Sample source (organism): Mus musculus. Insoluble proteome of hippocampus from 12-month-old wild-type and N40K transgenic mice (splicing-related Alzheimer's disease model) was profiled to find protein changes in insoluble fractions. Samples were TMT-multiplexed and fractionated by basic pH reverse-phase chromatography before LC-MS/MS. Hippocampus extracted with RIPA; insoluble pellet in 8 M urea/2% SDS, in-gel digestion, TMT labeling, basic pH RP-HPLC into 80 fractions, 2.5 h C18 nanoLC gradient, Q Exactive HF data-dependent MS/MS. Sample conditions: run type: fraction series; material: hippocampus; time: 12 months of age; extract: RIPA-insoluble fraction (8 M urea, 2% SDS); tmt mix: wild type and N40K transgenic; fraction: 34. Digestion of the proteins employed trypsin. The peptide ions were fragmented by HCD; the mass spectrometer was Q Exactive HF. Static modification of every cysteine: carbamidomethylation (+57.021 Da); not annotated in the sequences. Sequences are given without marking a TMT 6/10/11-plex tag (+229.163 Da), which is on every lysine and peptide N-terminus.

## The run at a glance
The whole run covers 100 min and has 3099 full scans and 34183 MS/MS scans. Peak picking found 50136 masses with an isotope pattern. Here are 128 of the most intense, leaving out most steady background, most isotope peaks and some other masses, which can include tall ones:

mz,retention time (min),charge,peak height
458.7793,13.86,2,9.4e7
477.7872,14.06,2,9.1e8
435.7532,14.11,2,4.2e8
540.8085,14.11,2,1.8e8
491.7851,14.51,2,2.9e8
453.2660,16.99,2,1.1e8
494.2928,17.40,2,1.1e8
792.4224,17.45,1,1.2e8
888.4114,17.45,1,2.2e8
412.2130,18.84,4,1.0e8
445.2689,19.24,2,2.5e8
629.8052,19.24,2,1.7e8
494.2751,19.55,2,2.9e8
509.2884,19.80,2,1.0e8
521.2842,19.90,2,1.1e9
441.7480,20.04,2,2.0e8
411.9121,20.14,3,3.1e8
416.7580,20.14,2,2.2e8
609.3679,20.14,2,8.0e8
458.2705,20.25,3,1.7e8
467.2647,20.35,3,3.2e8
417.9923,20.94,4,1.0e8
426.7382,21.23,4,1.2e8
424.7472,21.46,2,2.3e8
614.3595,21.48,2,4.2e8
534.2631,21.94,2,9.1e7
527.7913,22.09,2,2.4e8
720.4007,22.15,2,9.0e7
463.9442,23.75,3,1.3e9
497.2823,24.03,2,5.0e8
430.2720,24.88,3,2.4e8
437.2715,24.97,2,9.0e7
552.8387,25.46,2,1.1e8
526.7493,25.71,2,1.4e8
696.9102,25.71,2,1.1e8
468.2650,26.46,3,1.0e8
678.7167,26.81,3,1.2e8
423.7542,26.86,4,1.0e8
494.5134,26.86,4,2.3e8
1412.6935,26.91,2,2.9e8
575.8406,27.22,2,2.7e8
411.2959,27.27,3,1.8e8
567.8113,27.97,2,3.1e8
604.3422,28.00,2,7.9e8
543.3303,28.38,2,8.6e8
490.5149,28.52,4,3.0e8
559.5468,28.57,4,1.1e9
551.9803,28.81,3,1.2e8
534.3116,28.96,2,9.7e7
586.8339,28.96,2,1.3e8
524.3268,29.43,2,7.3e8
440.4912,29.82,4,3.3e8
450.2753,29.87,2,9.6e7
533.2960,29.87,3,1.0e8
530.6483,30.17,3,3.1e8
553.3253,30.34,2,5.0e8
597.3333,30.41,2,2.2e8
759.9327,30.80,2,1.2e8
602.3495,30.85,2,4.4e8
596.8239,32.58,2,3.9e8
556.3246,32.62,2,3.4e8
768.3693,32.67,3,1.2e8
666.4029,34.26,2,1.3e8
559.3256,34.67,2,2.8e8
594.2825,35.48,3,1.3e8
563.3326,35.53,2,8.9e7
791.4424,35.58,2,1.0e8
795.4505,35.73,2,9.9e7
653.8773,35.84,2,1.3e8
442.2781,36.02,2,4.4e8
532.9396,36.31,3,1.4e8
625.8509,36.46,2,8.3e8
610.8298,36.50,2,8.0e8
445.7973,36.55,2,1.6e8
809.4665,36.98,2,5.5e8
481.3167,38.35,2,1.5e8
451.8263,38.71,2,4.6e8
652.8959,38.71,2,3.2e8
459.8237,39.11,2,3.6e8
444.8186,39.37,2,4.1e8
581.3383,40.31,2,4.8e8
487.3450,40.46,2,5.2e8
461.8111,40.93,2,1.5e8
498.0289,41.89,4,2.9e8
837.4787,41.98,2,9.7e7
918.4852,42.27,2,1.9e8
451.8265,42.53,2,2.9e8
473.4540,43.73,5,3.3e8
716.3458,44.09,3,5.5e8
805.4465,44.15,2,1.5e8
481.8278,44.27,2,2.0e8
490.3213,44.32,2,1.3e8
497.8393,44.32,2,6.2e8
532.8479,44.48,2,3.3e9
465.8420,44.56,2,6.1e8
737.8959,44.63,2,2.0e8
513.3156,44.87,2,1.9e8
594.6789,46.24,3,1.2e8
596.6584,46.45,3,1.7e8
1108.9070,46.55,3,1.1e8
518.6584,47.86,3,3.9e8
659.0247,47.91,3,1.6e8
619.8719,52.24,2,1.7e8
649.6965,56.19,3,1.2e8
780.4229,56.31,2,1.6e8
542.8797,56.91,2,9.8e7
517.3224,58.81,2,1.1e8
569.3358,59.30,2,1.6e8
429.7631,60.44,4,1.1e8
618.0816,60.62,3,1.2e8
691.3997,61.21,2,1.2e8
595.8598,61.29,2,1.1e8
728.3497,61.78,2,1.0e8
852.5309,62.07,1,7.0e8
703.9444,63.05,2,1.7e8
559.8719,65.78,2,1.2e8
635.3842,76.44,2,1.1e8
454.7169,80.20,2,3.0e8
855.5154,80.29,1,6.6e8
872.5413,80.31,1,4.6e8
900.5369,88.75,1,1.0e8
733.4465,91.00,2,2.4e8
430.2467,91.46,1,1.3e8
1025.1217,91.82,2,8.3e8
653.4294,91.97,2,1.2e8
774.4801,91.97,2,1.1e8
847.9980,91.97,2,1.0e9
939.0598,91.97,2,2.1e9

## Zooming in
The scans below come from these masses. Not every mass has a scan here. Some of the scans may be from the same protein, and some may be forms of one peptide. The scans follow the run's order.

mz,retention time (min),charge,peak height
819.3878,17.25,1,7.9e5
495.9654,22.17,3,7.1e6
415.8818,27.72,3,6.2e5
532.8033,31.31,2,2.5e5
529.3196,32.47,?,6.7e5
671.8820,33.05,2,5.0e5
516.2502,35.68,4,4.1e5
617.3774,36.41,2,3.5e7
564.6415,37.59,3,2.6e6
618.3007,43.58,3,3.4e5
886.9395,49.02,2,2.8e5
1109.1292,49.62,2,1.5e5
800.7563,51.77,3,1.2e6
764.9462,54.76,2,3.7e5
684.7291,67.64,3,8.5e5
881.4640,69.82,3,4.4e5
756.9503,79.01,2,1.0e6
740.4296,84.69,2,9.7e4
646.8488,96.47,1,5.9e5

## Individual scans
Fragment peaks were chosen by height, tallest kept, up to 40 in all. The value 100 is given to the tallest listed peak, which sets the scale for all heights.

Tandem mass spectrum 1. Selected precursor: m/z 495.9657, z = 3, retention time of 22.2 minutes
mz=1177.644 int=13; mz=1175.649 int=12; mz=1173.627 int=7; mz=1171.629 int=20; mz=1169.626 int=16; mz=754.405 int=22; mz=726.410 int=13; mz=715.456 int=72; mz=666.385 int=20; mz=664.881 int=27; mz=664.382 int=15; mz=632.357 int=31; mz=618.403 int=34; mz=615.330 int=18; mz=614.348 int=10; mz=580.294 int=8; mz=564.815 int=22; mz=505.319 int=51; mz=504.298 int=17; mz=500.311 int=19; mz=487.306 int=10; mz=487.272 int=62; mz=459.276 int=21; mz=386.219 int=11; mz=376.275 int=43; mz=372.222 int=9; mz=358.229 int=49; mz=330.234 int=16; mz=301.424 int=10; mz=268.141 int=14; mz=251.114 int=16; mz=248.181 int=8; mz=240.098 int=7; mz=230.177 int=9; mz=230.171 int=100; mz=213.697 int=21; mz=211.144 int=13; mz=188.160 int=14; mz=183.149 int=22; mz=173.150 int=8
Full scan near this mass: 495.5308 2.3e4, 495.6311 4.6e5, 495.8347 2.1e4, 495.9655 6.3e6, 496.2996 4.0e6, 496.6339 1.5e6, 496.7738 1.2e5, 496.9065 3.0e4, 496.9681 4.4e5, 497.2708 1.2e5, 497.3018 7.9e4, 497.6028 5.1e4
Peak identities:
376.275,y1 +K
505.319,y2 +E
618.403,y3 +L
715.456,y4 +P
500.311,y6(2+) +QR
358.229,b1 +Q
487.272,b2 +E
615.330,b3 +Q
386.219,b4(2+) +R
487.306,y2-18
754.405,b4-17
330.234,a1
459.276,a2
183.149,internal PL-28
211.144,internal PL
230.171,whole tag
Leading candidate: QEQRPLEK
Match confidence: almost certain
Source protein: Traf2 and NCK-interacting protein kinase (Tnik, P83510)

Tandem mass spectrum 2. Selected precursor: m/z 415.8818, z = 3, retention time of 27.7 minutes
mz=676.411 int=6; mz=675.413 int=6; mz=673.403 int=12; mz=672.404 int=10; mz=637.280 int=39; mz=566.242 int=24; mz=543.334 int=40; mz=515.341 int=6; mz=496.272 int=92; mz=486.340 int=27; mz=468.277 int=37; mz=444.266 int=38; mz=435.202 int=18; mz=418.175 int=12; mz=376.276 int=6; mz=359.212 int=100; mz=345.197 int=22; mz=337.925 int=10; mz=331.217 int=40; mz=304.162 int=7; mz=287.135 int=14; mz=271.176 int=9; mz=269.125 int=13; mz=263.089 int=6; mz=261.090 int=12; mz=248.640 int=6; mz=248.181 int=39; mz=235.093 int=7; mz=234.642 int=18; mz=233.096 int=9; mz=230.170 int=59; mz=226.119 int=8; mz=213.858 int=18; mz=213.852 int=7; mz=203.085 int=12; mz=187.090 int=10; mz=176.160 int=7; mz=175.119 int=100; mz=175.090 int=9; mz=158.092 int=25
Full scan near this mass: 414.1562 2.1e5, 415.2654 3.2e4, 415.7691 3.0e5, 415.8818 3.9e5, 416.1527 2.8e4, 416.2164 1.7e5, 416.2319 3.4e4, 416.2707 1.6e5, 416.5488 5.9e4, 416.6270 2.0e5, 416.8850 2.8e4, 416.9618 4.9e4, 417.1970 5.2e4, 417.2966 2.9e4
Peak identities:
175.119,y1 +R
304.162,y2 +E
435.202,y3 +M
566.242,y4 +M
637.280,y5 +A
359.212,b1 +E
496.272,b2 +H
248.640,b2(2+)
158.092,y1-17
287.135,y2-17
418.175,y3-17
331.217,a1
468.277,a2
175.090,internal AM-28
203.085,internal AM
233.096,internal ME-28
235.093,internal MM-28
261.090,internal ME
263.089,internal MM
230.170,whole tag
Leading candidate: EHLAMMER
Match confidence: almost certain
Source protein: Dual specificity protein kinase CLK4 (Clk4, O35493) (or a close relative)

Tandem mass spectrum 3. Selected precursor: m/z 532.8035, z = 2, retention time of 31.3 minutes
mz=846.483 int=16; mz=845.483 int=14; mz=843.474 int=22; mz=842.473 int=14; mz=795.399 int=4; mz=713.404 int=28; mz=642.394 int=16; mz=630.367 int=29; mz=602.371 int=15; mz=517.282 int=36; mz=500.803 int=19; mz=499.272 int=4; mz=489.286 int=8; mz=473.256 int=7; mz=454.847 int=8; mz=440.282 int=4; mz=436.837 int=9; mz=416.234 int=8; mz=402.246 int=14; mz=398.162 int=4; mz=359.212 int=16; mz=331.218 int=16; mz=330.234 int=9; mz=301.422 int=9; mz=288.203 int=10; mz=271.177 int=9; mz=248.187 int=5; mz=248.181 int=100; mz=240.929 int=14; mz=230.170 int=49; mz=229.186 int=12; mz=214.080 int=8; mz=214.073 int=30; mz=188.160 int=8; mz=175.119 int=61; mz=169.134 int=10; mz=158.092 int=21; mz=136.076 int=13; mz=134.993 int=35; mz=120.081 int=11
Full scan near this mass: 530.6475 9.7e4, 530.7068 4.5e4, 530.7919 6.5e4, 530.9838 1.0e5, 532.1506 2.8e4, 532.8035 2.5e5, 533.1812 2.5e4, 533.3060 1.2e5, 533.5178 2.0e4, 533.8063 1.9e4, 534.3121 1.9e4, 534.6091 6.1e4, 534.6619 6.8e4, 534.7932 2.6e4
Peak identities:
175.119,y1 +R
288.203,y2 +I
359.212,b1 +E
416.234,b2 +G
517.282,b3 +T
630.367,b4 +L
158.092,y1-17
271.177,y2-17
642.394,y6-64
499.272,b3-18
713.404,b5-64
331.218,a1
489.286,a3
602.371,a4
500.803,precursor-64(2+)
230.170,whole tag
Leading candidate: EGTLM(ox)IR
Match confidence: almost certain
Source protein: Traf2 and NCK-interacting protein kinase (Tnik, P83510)

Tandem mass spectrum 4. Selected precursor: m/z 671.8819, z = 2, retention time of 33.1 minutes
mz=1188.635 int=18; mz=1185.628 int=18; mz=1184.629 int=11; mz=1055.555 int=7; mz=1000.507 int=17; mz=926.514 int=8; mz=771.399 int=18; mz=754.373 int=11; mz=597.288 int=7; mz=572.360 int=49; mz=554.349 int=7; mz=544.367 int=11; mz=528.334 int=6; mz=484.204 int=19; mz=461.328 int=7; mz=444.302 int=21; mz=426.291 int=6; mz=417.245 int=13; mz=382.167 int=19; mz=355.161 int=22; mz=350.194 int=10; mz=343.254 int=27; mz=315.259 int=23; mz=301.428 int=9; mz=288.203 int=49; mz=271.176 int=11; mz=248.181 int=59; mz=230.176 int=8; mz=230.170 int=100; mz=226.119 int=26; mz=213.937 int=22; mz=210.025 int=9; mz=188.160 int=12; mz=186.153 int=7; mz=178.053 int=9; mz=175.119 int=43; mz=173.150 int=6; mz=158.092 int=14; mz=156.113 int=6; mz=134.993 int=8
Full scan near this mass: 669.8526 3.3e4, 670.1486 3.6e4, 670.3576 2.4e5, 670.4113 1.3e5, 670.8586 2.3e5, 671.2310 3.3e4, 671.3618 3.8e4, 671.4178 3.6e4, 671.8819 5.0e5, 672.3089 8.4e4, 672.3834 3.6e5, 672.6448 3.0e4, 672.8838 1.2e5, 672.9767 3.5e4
Peak identities:
175.119,y1 +R
288.203,y2 +I
417.245,y3 +E
771.399,y6 +PQE
1000.507,y8 +TQ
343.254,b1 +L
444.302,b2 +T
572.360,b3 +Q
926.514,b6 +PQE
1055.555,b7 +E
158.092,y1-17
271.176,y2-17
754.373,y6-17
426.291,b2-18
554.349,b3-18
315.259,a1
544.367,a3
226.119,internal QP
355.161,internal PQE
484.204,internal PQEE
597.288,internal PQEEI
230.170,whole tag
Leading candidate: LTQPQEEIR
Match confidence: almost certain
Source protein: Protein ELFN1 (Elfn1, Q8C8T7)

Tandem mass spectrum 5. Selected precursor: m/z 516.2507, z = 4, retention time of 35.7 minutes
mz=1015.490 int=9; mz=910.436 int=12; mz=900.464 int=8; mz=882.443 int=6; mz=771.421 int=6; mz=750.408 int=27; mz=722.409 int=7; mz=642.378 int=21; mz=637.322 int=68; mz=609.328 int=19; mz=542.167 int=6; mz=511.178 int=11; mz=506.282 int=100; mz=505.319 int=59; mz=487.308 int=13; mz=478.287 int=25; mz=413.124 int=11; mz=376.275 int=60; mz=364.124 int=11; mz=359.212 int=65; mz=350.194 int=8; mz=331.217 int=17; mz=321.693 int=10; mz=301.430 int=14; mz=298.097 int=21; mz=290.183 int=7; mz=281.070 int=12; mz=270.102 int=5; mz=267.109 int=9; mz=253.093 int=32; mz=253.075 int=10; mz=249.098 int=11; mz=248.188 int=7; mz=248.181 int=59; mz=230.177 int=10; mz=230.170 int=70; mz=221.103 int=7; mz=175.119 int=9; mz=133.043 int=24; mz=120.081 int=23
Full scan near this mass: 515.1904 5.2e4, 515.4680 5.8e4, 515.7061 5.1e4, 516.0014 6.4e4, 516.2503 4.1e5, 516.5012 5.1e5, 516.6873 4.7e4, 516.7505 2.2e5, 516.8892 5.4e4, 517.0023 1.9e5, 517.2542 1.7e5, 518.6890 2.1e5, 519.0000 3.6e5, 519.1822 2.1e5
Peak identities:
376.275,y1 +K
505.319,y2 +E
642.378,y3 +H
321.693,y3(2+)
771.421,y4 +E
900.464,y5 +E
1015.490,y6 +D
359.212,b1 +E
506.282,b2 +F
637.322,b3 +M
750.408,b4 +L
910.436,b5 +C
487.308,y2-18
331.217,a1
478.287,a2
609.328,a3
722.409,a4
882.443,a5
249.098,internal EH-18
253.093,internal HD
267.109,internal EH
270.102,internal CH-28
298.097,internal CH
413.124,internal CHD
511.178,internal HDEE
542.167,internal CHDE
120.081,Imm-F
133.043,Imm-C(cam)
230.170,whole tag
Leading candidate: EFMLCHDEEHEK
Match confidence: almost certain
Source protein: Dual specificity protein kinase CLK4 (Clk4, O35493)

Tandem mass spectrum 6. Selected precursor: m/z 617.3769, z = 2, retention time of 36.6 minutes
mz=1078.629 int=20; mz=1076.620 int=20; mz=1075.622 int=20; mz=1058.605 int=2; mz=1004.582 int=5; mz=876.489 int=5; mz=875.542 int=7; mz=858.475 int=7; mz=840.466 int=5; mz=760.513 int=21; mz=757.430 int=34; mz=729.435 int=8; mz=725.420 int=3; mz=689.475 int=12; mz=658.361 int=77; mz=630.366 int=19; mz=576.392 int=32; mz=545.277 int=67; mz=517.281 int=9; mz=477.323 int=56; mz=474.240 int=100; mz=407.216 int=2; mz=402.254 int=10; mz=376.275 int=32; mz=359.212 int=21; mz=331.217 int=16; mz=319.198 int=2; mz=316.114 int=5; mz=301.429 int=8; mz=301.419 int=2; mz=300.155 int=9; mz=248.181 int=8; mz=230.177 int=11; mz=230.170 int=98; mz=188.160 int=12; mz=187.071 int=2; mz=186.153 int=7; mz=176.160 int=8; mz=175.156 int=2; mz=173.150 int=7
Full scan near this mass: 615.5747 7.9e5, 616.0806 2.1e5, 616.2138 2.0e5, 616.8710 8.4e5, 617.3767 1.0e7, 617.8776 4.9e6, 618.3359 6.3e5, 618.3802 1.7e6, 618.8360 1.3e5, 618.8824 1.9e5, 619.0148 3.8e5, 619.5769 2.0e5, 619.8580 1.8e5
Peak identities:
376.275,y1 +K
477.323,y2 +T
576.392,y3 +V
689.475,y4 +L
760.513,y5 +A
875.542,y6 +D
359.212,b1 +E
474.240,b2 +D
545.277,b3 +A
658.361,b4 +L
757.430,b5 +V
858.475,b6 +T
840.466,b6-18
331.217,a1
517.281,a3
630.366,a4
729.435,a5
187.071,internal DA
300.155,internal DAL
230.170,whole tag
Leading candidate: EDALVTK
Match confidence: almost certain
Source protein: rRNA 2'-O-methyltransferase fibrillarin (Fbl, P35550)

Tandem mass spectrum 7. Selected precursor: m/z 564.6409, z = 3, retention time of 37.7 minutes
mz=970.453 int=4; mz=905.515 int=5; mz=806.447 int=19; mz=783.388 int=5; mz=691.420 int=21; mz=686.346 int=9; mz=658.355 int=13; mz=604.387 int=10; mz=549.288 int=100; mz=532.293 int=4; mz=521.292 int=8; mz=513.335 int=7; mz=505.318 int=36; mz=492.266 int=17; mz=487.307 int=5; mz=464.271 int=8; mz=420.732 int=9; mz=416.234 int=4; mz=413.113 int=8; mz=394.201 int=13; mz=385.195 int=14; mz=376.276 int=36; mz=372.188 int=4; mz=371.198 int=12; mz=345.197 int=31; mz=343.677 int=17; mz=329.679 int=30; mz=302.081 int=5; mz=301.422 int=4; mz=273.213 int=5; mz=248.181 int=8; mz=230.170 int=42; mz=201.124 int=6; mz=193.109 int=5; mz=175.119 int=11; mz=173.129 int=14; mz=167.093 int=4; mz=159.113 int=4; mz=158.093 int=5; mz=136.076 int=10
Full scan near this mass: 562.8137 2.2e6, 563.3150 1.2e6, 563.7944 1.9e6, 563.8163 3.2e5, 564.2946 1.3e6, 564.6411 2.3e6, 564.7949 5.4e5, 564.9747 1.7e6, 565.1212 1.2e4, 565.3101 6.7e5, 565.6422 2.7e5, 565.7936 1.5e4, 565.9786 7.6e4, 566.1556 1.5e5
Peak identities:
376.276,y1 +K
505.318,y2 +E
604.387,y3 +V
691.420,y4 +S
806.447,y5 +D
905.515,y6 +V
345.197,b1 +D
492.266,b2 +F
549.288,b3 +G
686.346,b4 +H
343.677,b4(2+)
394.201,b5(2+) +T
487.307,y2-18
385.195,b5-18(2+)
464.271,a2
521.292,a3
658.355,a4
173.129,internal TV-28
201.124,internal TV
230.170,whole tag
Leading candidate: DFGHTVDSVEK
Match confidence: almost certain
Source protein: Spectrin beta chain, erythrocytic (Sptb, P15508)

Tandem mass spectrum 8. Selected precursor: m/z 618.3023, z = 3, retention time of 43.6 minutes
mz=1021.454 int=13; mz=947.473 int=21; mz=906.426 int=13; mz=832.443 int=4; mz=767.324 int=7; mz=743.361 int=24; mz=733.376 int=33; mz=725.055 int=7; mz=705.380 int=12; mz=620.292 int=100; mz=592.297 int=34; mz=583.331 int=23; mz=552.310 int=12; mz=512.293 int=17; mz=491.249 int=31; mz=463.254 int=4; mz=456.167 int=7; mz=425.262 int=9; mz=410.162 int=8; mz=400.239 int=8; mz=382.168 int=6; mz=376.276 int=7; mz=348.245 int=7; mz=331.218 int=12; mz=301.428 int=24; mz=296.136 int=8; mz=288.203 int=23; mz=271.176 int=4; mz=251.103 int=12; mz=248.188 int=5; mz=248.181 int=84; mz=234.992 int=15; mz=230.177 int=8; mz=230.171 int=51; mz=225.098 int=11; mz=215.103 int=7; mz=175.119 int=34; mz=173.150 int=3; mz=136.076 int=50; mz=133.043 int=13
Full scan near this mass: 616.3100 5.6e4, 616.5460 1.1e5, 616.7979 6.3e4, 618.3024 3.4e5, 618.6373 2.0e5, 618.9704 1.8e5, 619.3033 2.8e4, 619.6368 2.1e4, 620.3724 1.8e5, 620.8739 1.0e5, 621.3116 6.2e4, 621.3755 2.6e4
Peak identities:
175.119,y1 +R
288.203,y2 +L
425.262,y3 +H
512.293,y4 +S
583.331,y5 +A
743.361,y6 +C
906.426,y7 +Y
1021.454,y8 +D
331.218,b1 +T
491.249,b2 +C
620.292,b3 +E
733.376,b4 +I
832.443,b5 +V
947.473,b6 +D
271.176,y2-17
463.254,a2
592.297,a3
705.380,a4
215.103,internal VD
225.098,internal SH
296.136,internal ASH
456.167,internal CASH
133.043,Imm-C(cam)
136.076,Imm-Y
230.171,whole tag
Leading candidate: TCEIVDYCASHLR
Match confidence: almost certain
Source protein: Low-density lipoprotein receptor-related protein 1B (Lrp1b, Q9JI18)

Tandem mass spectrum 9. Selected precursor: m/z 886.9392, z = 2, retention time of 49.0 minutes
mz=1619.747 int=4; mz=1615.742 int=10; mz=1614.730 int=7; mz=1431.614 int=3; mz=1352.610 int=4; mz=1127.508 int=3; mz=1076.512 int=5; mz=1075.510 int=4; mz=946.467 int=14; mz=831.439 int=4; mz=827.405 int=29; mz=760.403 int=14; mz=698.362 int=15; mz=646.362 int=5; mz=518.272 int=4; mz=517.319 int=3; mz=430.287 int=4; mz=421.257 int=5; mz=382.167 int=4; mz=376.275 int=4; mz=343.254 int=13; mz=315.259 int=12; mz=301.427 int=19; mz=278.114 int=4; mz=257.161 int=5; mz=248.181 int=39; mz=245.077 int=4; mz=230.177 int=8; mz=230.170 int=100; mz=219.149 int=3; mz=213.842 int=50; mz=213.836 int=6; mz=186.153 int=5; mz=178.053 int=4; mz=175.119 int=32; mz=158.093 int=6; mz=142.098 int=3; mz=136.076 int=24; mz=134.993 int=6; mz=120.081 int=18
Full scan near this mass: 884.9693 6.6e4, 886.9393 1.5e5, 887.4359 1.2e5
Peak identities:
175.119,y1 +R
421.257,y3 +FV
698.362,y5 +YN
827.405,y6 +E
1127.508,y9 +NAD
343.254,b1 +L
430.287,b2 +S
517.319,b3 +S
646.362,b4 +E
760.403,b5 +N
831.439,b6 +A
946.467,b7 +D
1075.510,b8 +E
1352.610,b10 +YN
158.093,y1-17
257.161,y2-17
518.272,y4-17
315.259,a1
245.077,internal DE
278.114,internal YN
120.081,Imm-F
136.076,Imm-Y
230.170,whole tag
1076.512,b8 iso1
Leading candidate: LSSENADEYNFVR
Match confidence: almost certain
Source protein: Homeodomain-interacting protein kinase 1 (Hipk1, O88904)

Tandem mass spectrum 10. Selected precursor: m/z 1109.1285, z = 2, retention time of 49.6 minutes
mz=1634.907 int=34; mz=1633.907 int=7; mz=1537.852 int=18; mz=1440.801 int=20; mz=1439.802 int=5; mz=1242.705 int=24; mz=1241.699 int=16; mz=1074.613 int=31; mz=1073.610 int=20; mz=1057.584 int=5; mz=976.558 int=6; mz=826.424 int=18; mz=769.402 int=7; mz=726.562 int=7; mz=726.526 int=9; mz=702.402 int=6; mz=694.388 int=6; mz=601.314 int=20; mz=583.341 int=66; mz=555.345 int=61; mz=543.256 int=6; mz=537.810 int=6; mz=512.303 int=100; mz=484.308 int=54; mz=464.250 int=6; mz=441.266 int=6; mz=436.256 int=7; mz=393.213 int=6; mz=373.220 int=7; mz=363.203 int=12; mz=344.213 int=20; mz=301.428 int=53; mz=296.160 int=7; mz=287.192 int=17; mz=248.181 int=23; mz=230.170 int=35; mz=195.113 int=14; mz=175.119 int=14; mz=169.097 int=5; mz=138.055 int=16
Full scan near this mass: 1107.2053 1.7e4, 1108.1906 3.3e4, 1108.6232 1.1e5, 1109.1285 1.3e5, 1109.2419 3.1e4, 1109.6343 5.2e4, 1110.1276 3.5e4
Peak identities:
175.119,y1 +R
373.220,y3 +PT
976.558,y10
1073.610,y11 +P
1241.699,y13 +PA
1439.802,y15 +PT
1633.907,y17 +PP
287.192,b1 +G
344.213,b2 +G
441.266,b3 +P
512.303,b4 +A
583.341,b5 +A
694.388,y7-17
484.308,a4
555.345,a5
296.160,internal PPT
363.203,internal APPP
393.213,internal PPPT
436.256,internal PAPVA
464.250,internal PPTPA
230.170,whole tag
1074.613,y11 iso1
1242.705,y13 iso1
1440.801,y15 iso1
1634.907,y17 iso1
Leading candidate: GGPAAPPPTPAPPPAPVAAPTR isolated at M+1
Match confidence: almost certain
Source protein: Sterile alpha motif domain-containing protein 1 (Samd1, D3YXK1)

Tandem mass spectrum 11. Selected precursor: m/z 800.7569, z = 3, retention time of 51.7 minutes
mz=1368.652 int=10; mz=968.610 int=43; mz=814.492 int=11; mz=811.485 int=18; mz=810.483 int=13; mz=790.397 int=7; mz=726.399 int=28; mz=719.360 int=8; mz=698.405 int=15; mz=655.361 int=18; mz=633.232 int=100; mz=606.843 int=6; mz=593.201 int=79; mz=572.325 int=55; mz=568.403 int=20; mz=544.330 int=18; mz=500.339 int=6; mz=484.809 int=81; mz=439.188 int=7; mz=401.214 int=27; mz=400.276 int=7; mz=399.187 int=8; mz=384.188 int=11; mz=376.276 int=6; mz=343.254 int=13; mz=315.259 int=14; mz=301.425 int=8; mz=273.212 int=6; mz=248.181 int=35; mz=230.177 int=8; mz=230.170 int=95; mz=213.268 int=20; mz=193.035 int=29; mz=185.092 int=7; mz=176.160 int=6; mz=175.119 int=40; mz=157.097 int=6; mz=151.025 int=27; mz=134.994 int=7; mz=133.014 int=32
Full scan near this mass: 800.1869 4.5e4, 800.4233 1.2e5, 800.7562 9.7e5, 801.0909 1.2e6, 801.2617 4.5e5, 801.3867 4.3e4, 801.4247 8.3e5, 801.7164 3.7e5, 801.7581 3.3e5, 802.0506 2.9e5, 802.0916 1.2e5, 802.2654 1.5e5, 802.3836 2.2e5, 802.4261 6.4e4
Peak identities:
175.119,y1 +R
401.214,y3 +PE
968.610,y6 +PLK
484.809,y6(2+)
606.843,y8(2+) +ED
343.254,b1 +L
400.276,b2 +G
572.325,b4 +GD
719.360,b5 +M(ox)
790.397,b6 +A
384.188,y3-17
655.361,b5-64
726.399,b6-64
1368.652,b12-64
315.259,a1
544.330,a4
399.187,internal PSVD
568.403,internal PLK
230.170,whole tag
Leading candidate: LGGDM(ox)APSVDEDPLKPER
Match confidence: almost certain
Source protein: Serine/threonine-protein kinase LMTK3 (Lmtk3, Q5XJV6)

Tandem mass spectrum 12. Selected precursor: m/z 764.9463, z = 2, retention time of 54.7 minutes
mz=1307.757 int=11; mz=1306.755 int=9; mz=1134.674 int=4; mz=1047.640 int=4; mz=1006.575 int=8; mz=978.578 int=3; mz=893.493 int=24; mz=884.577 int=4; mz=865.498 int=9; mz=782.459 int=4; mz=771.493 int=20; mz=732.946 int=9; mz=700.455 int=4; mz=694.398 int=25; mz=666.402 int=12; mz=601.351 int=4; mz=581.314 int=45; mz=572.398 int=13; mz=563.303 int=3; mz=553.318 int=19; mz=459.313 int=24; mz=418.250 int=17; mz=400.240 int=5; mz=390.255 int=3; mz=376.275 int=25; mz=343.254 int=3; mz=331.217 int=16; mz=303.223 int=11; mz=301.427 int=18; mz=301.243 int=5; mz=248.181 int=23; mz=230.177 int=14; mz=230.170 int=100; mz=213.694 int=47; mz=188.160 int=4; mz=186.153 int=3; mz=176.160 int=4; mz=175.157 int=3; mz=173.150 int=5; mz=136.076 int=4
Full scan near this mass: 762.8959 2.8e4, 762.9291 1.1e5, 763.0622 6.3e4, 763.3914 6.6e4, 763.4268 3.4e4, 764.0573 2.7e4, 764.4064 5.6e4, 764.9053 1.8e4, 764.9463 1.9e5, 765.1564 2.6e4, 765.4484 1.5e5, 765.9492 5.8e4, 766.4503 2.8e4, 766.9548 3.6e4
Peak identities:
376.275,y1 +K
331.217,b1 +T
418.250,b2 +S
581.314,b3 +Y
694.398,b4 +I
893.493,b6 +AQ
1006.575,b7 +L
459.313,y2-64
572.398,y3-64
700.455,y4-64
771.493,y5-64
884.577,y6-64
1047.640,y7-64
1134.674,y8-64
400.240,b2-18
563.303,b3-18
303.223,a1
390.255,a2
553.318,a3
666.402,a4
865.498,a6
978.578,a7
732.946,precursor-64(2+)
136.076,Imm-Y
230.170,whole tag
Leading candidate: TSYIAQLM(ox)K
Match confidence: almost certain
Source protein: 28S rRNA (cytosine-C(5))-methyltransferase (Nop2, Q922K7)

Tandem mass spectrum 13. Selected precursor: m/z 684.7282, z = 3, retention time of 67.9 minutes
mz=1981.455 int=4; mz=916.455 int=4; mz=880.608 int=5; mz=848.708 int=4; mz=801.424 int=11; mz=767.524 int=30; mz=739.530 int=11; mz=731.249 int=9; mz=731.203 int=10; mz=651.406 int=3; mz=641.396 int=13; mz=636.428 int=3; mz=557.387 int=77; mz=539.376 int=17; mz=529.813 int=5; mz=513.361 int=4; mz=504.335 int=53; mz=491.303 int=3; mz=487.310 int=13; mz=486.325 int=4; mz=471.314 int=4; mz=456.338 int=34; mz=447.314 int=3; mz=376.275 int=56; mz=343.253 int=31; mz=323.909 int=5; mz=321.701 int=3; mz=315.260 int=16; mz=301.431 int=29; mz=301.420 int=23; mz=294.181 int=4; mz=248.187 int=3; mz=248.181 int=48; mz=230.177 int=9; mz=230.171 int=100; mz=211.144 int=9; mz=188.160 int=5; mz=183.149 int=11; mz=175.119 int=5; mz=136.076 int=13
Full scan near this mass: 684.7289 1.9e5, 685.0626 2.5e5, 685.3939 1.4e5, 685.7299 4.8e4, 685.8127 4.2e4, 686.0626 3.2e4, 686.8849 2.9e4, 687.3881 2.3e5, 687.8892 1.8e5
Peak identities:
376.275,y1 +K
504.335,y2 +Q
641.396,y3 +H
801.424,y4 +C
916.455,y5 +D
343.253,b1 +I
456.338,b2 +L
557.387,b3 +T
767.524,b5 +PL
880.608,b6 +L
486.325,y2-18
487.310,y2-17
539.376,b3-18
636.428,b4-18
315.260,a1
739.530,a5
183.149,internal PL-28
211.144,internal PL
230.171,whole tag
Leading candidate: ILTPLLQQDCHQK
Match confidence: almost certain
Source protein: CD81 antigen (Cd81, P35762)

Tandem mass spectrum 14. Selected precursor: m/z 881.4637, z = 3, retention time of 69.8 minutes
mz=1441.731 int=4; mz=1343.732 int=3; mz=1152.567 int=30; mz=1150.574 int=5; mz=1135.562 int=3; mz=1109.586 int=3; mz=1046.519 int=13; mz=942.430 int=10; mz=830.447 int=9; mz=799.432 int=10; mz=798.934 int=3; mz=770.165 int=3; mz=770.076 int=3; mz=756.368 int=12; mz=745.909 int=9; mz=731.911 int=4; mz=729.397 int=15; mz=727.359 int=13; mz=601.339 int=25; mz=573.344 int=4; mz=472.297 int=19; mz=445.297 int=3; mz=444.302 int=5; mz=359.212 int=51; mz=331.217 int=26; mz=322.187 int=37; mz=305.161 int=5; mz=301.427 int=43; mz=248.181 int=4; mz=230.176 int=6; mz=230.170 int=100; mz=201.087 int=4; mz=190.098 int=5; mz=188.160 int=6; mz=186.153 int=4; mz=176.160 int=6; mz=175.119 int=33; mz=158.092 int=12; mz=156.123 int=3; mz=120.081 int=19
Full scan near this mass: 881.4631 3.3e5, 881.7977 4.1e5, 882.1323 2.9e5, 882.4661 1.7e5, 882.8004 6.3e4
Peak identities:
175.119,y1 +R
322.187,y2 +F
756.368,y6
942.430,y8 +GE
1152.567,y10 +PL
798.934,y12(2+) +SK
359.212,b1 +E
472.297,b2 +L
601.339,b3 +E
729.397,b4 +Q
830.447,b5 +T
1046.519,b7 +TD
745.909,b9(2+) +SK
158.092,y1-17
305.161,y2-17
331.217,a1
444.302,a2
573.344,a3
201.087,internal AE
445.297,internal SK
120.081,Imm-F
230.170,whole tag
Leading candidate: ELEQTTDSKPLGESFAEFR
Match confidence: almost certain
Source protein: Synergin gamma (Synrg, Q5SV85)

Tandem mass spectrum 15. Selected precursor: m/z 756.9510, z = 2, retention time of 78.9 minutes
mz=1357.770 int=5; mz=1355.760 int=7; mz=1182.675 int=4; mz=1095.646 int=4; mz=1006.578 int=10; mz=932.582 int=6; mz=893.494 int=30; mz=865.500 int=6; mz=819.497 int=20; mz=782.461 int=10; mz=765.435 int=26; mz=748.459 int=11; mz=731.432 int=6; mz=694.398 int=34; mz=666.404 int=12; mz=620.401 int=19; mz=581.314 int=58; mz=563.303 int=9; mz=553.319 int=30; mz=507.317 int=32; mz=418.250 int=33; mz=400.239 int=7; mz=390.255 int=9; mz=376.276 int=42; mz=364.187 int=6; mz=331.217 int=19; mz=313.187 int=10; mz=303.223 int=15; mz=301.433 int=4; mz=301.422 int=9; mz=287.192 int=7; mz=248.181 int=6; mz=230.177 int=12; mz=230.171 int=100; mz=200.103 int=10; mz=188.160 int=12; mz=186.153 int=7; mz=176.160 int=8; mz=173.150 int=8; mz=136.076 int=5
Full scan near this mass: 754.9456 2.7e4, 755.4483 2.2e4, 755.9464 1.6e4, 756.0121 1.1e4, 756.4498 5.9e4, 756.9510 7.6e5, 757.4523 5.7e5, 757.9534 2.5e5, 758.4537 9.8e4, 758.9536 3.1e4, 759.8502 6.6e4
Against scan 12, the neutral mass is about 15.99 Da lighter. Recurring here: scan 12's b1, b2, b3, b4, b6, b7 and y1.
Peak identities:
376.276,y1 +K
507.317,y2 +M
620.401,y3 +L
748.459,y4 +Q
819.497,y5 +A
932.582,y6 +I
1095.646,y7 +Y
1182.675,y8 +S
331.217,b1 +T
418.250,b2 +S
581.314,b3 +Y
694.398,b4 +I
765.435,b5 +A
893.494,b6 +Q
1006.578,b7 +L
731.432,y4-17
400.239,b2-18
563.303,b3-18
303.223,a1
390.255,a2
553.319,a3
666.404,a4
865.500,a6
200.103,internal AQ
313.187,internal IAQ
364.187,internal SYI
136.076,Imm-Y
230.171,whole tag
Leading candidate: TSYIAQLMK
Match confidence: almost certain
Source protein: 28S rRNA (cytosine-C(5))-methyltransferase (Nop2, Q922K7)

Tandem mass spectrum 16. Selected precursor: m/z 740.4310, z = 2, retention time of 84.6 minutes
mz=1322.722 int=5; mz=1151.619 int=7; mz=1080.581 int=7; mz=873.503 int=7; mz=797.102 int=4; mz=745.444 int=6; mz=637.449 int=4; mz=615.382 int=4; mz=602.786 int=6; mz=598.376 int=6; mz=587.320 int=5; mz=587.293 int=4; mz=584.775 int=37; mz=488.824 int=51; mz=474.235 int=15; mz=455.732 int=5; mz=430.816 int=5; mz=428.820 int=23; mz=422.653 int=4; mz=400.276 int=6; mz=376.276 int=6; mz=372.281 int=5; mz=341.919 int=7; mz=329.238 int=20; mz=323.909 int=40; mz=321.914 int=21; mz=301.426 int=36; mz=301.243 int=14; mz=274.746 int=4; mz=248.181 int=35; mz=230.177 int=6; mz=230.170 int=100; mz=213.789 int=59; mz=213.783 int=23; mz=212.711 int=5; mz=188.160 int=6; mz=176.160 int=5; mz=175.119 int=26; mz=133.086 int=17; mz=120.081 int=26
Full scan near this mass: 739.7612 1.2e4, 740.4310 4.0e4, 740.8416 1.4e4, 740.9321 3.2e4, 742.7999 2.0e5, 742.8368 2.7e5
Peak identities:
175.119,y1 +R
1080.581,y9
1151.619,y10 +A
329.238,b1 +V
400.276,b2 +A
598.376,b4 +PT
745.444,b5 +F
873.503,b6 +Q
301.243,a1
372.281,a2
120.081,Imm-F
230.170,whole tag
Leading candidate: VAPTFQLFATR
Match confidence: almost certain
Source protein: Midasin (Mdn1, A2ANY6)

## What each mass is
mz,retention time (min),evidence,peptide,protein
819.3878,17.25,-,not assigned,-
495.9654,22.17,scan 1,QEQRPLEK,Tnik
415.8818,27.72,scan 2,EHLAMMER,Clk4 (or a close relative)
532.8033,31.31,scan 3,EGTLM(ox)IR,Tnik
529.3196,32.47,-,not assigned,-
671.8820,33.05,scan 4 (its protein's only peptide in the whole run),LTQPQEEIR,Elfn1 (rests on one peptide)
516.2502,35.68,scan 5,EFMLCHDEEHEK,Clk4
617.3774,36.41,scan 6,EDALVTK,Fbl
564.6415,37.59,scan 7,DFGHTVDSVEK,Sptb
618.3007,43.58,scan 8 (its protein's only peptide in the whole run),TCEIVDYCASHLR,Lrp1b (rests on one peptide)
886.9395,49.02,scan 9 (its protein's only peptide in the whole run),LSSENADEYNFVR,Hipk1 (rests on one peptide)
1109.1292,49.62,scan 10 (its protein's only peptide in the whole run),GGPAAPPPTPAPPPAPVAAPTR isolated at M+1,Samd1 (rests on one peptide)
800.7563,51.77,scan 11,LGGDM(ox)APSVDEDPLKPER,Lmtk3
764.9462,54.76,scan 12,TSYIAQLM(ox)K,Nop2
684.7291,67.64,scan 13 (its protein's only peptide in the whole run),ILTPLLQQDCHQK,Cd81 (rests on one peptide)
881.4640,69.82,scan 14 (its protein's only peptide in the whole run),ELEQTTDSKPLGESFAEFR,Synrg (rests on one peptide)
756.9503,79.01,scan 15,TSYIAQLMK,Nop2
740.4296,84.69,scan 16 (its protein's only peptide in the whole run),VAPTFQLFATR,Mdn1 (rests on one peptide)
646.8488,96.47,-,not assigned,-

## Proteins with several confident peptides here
- Scans 1 and 3: 2 peptides of Traf2 and NCK-interacting protein kinase (Tnik, P83510). These scans cover residues 479-486 and 863-869 of its 1323 residues.
- Scans 2 and 5: 2 peptides of Dual specificity protein kinase CLK4 (Clk4, O35493). These scans cover residues 384-391 and 436-447 of its 481 residues. 1 of the peptides could also come from a close relative.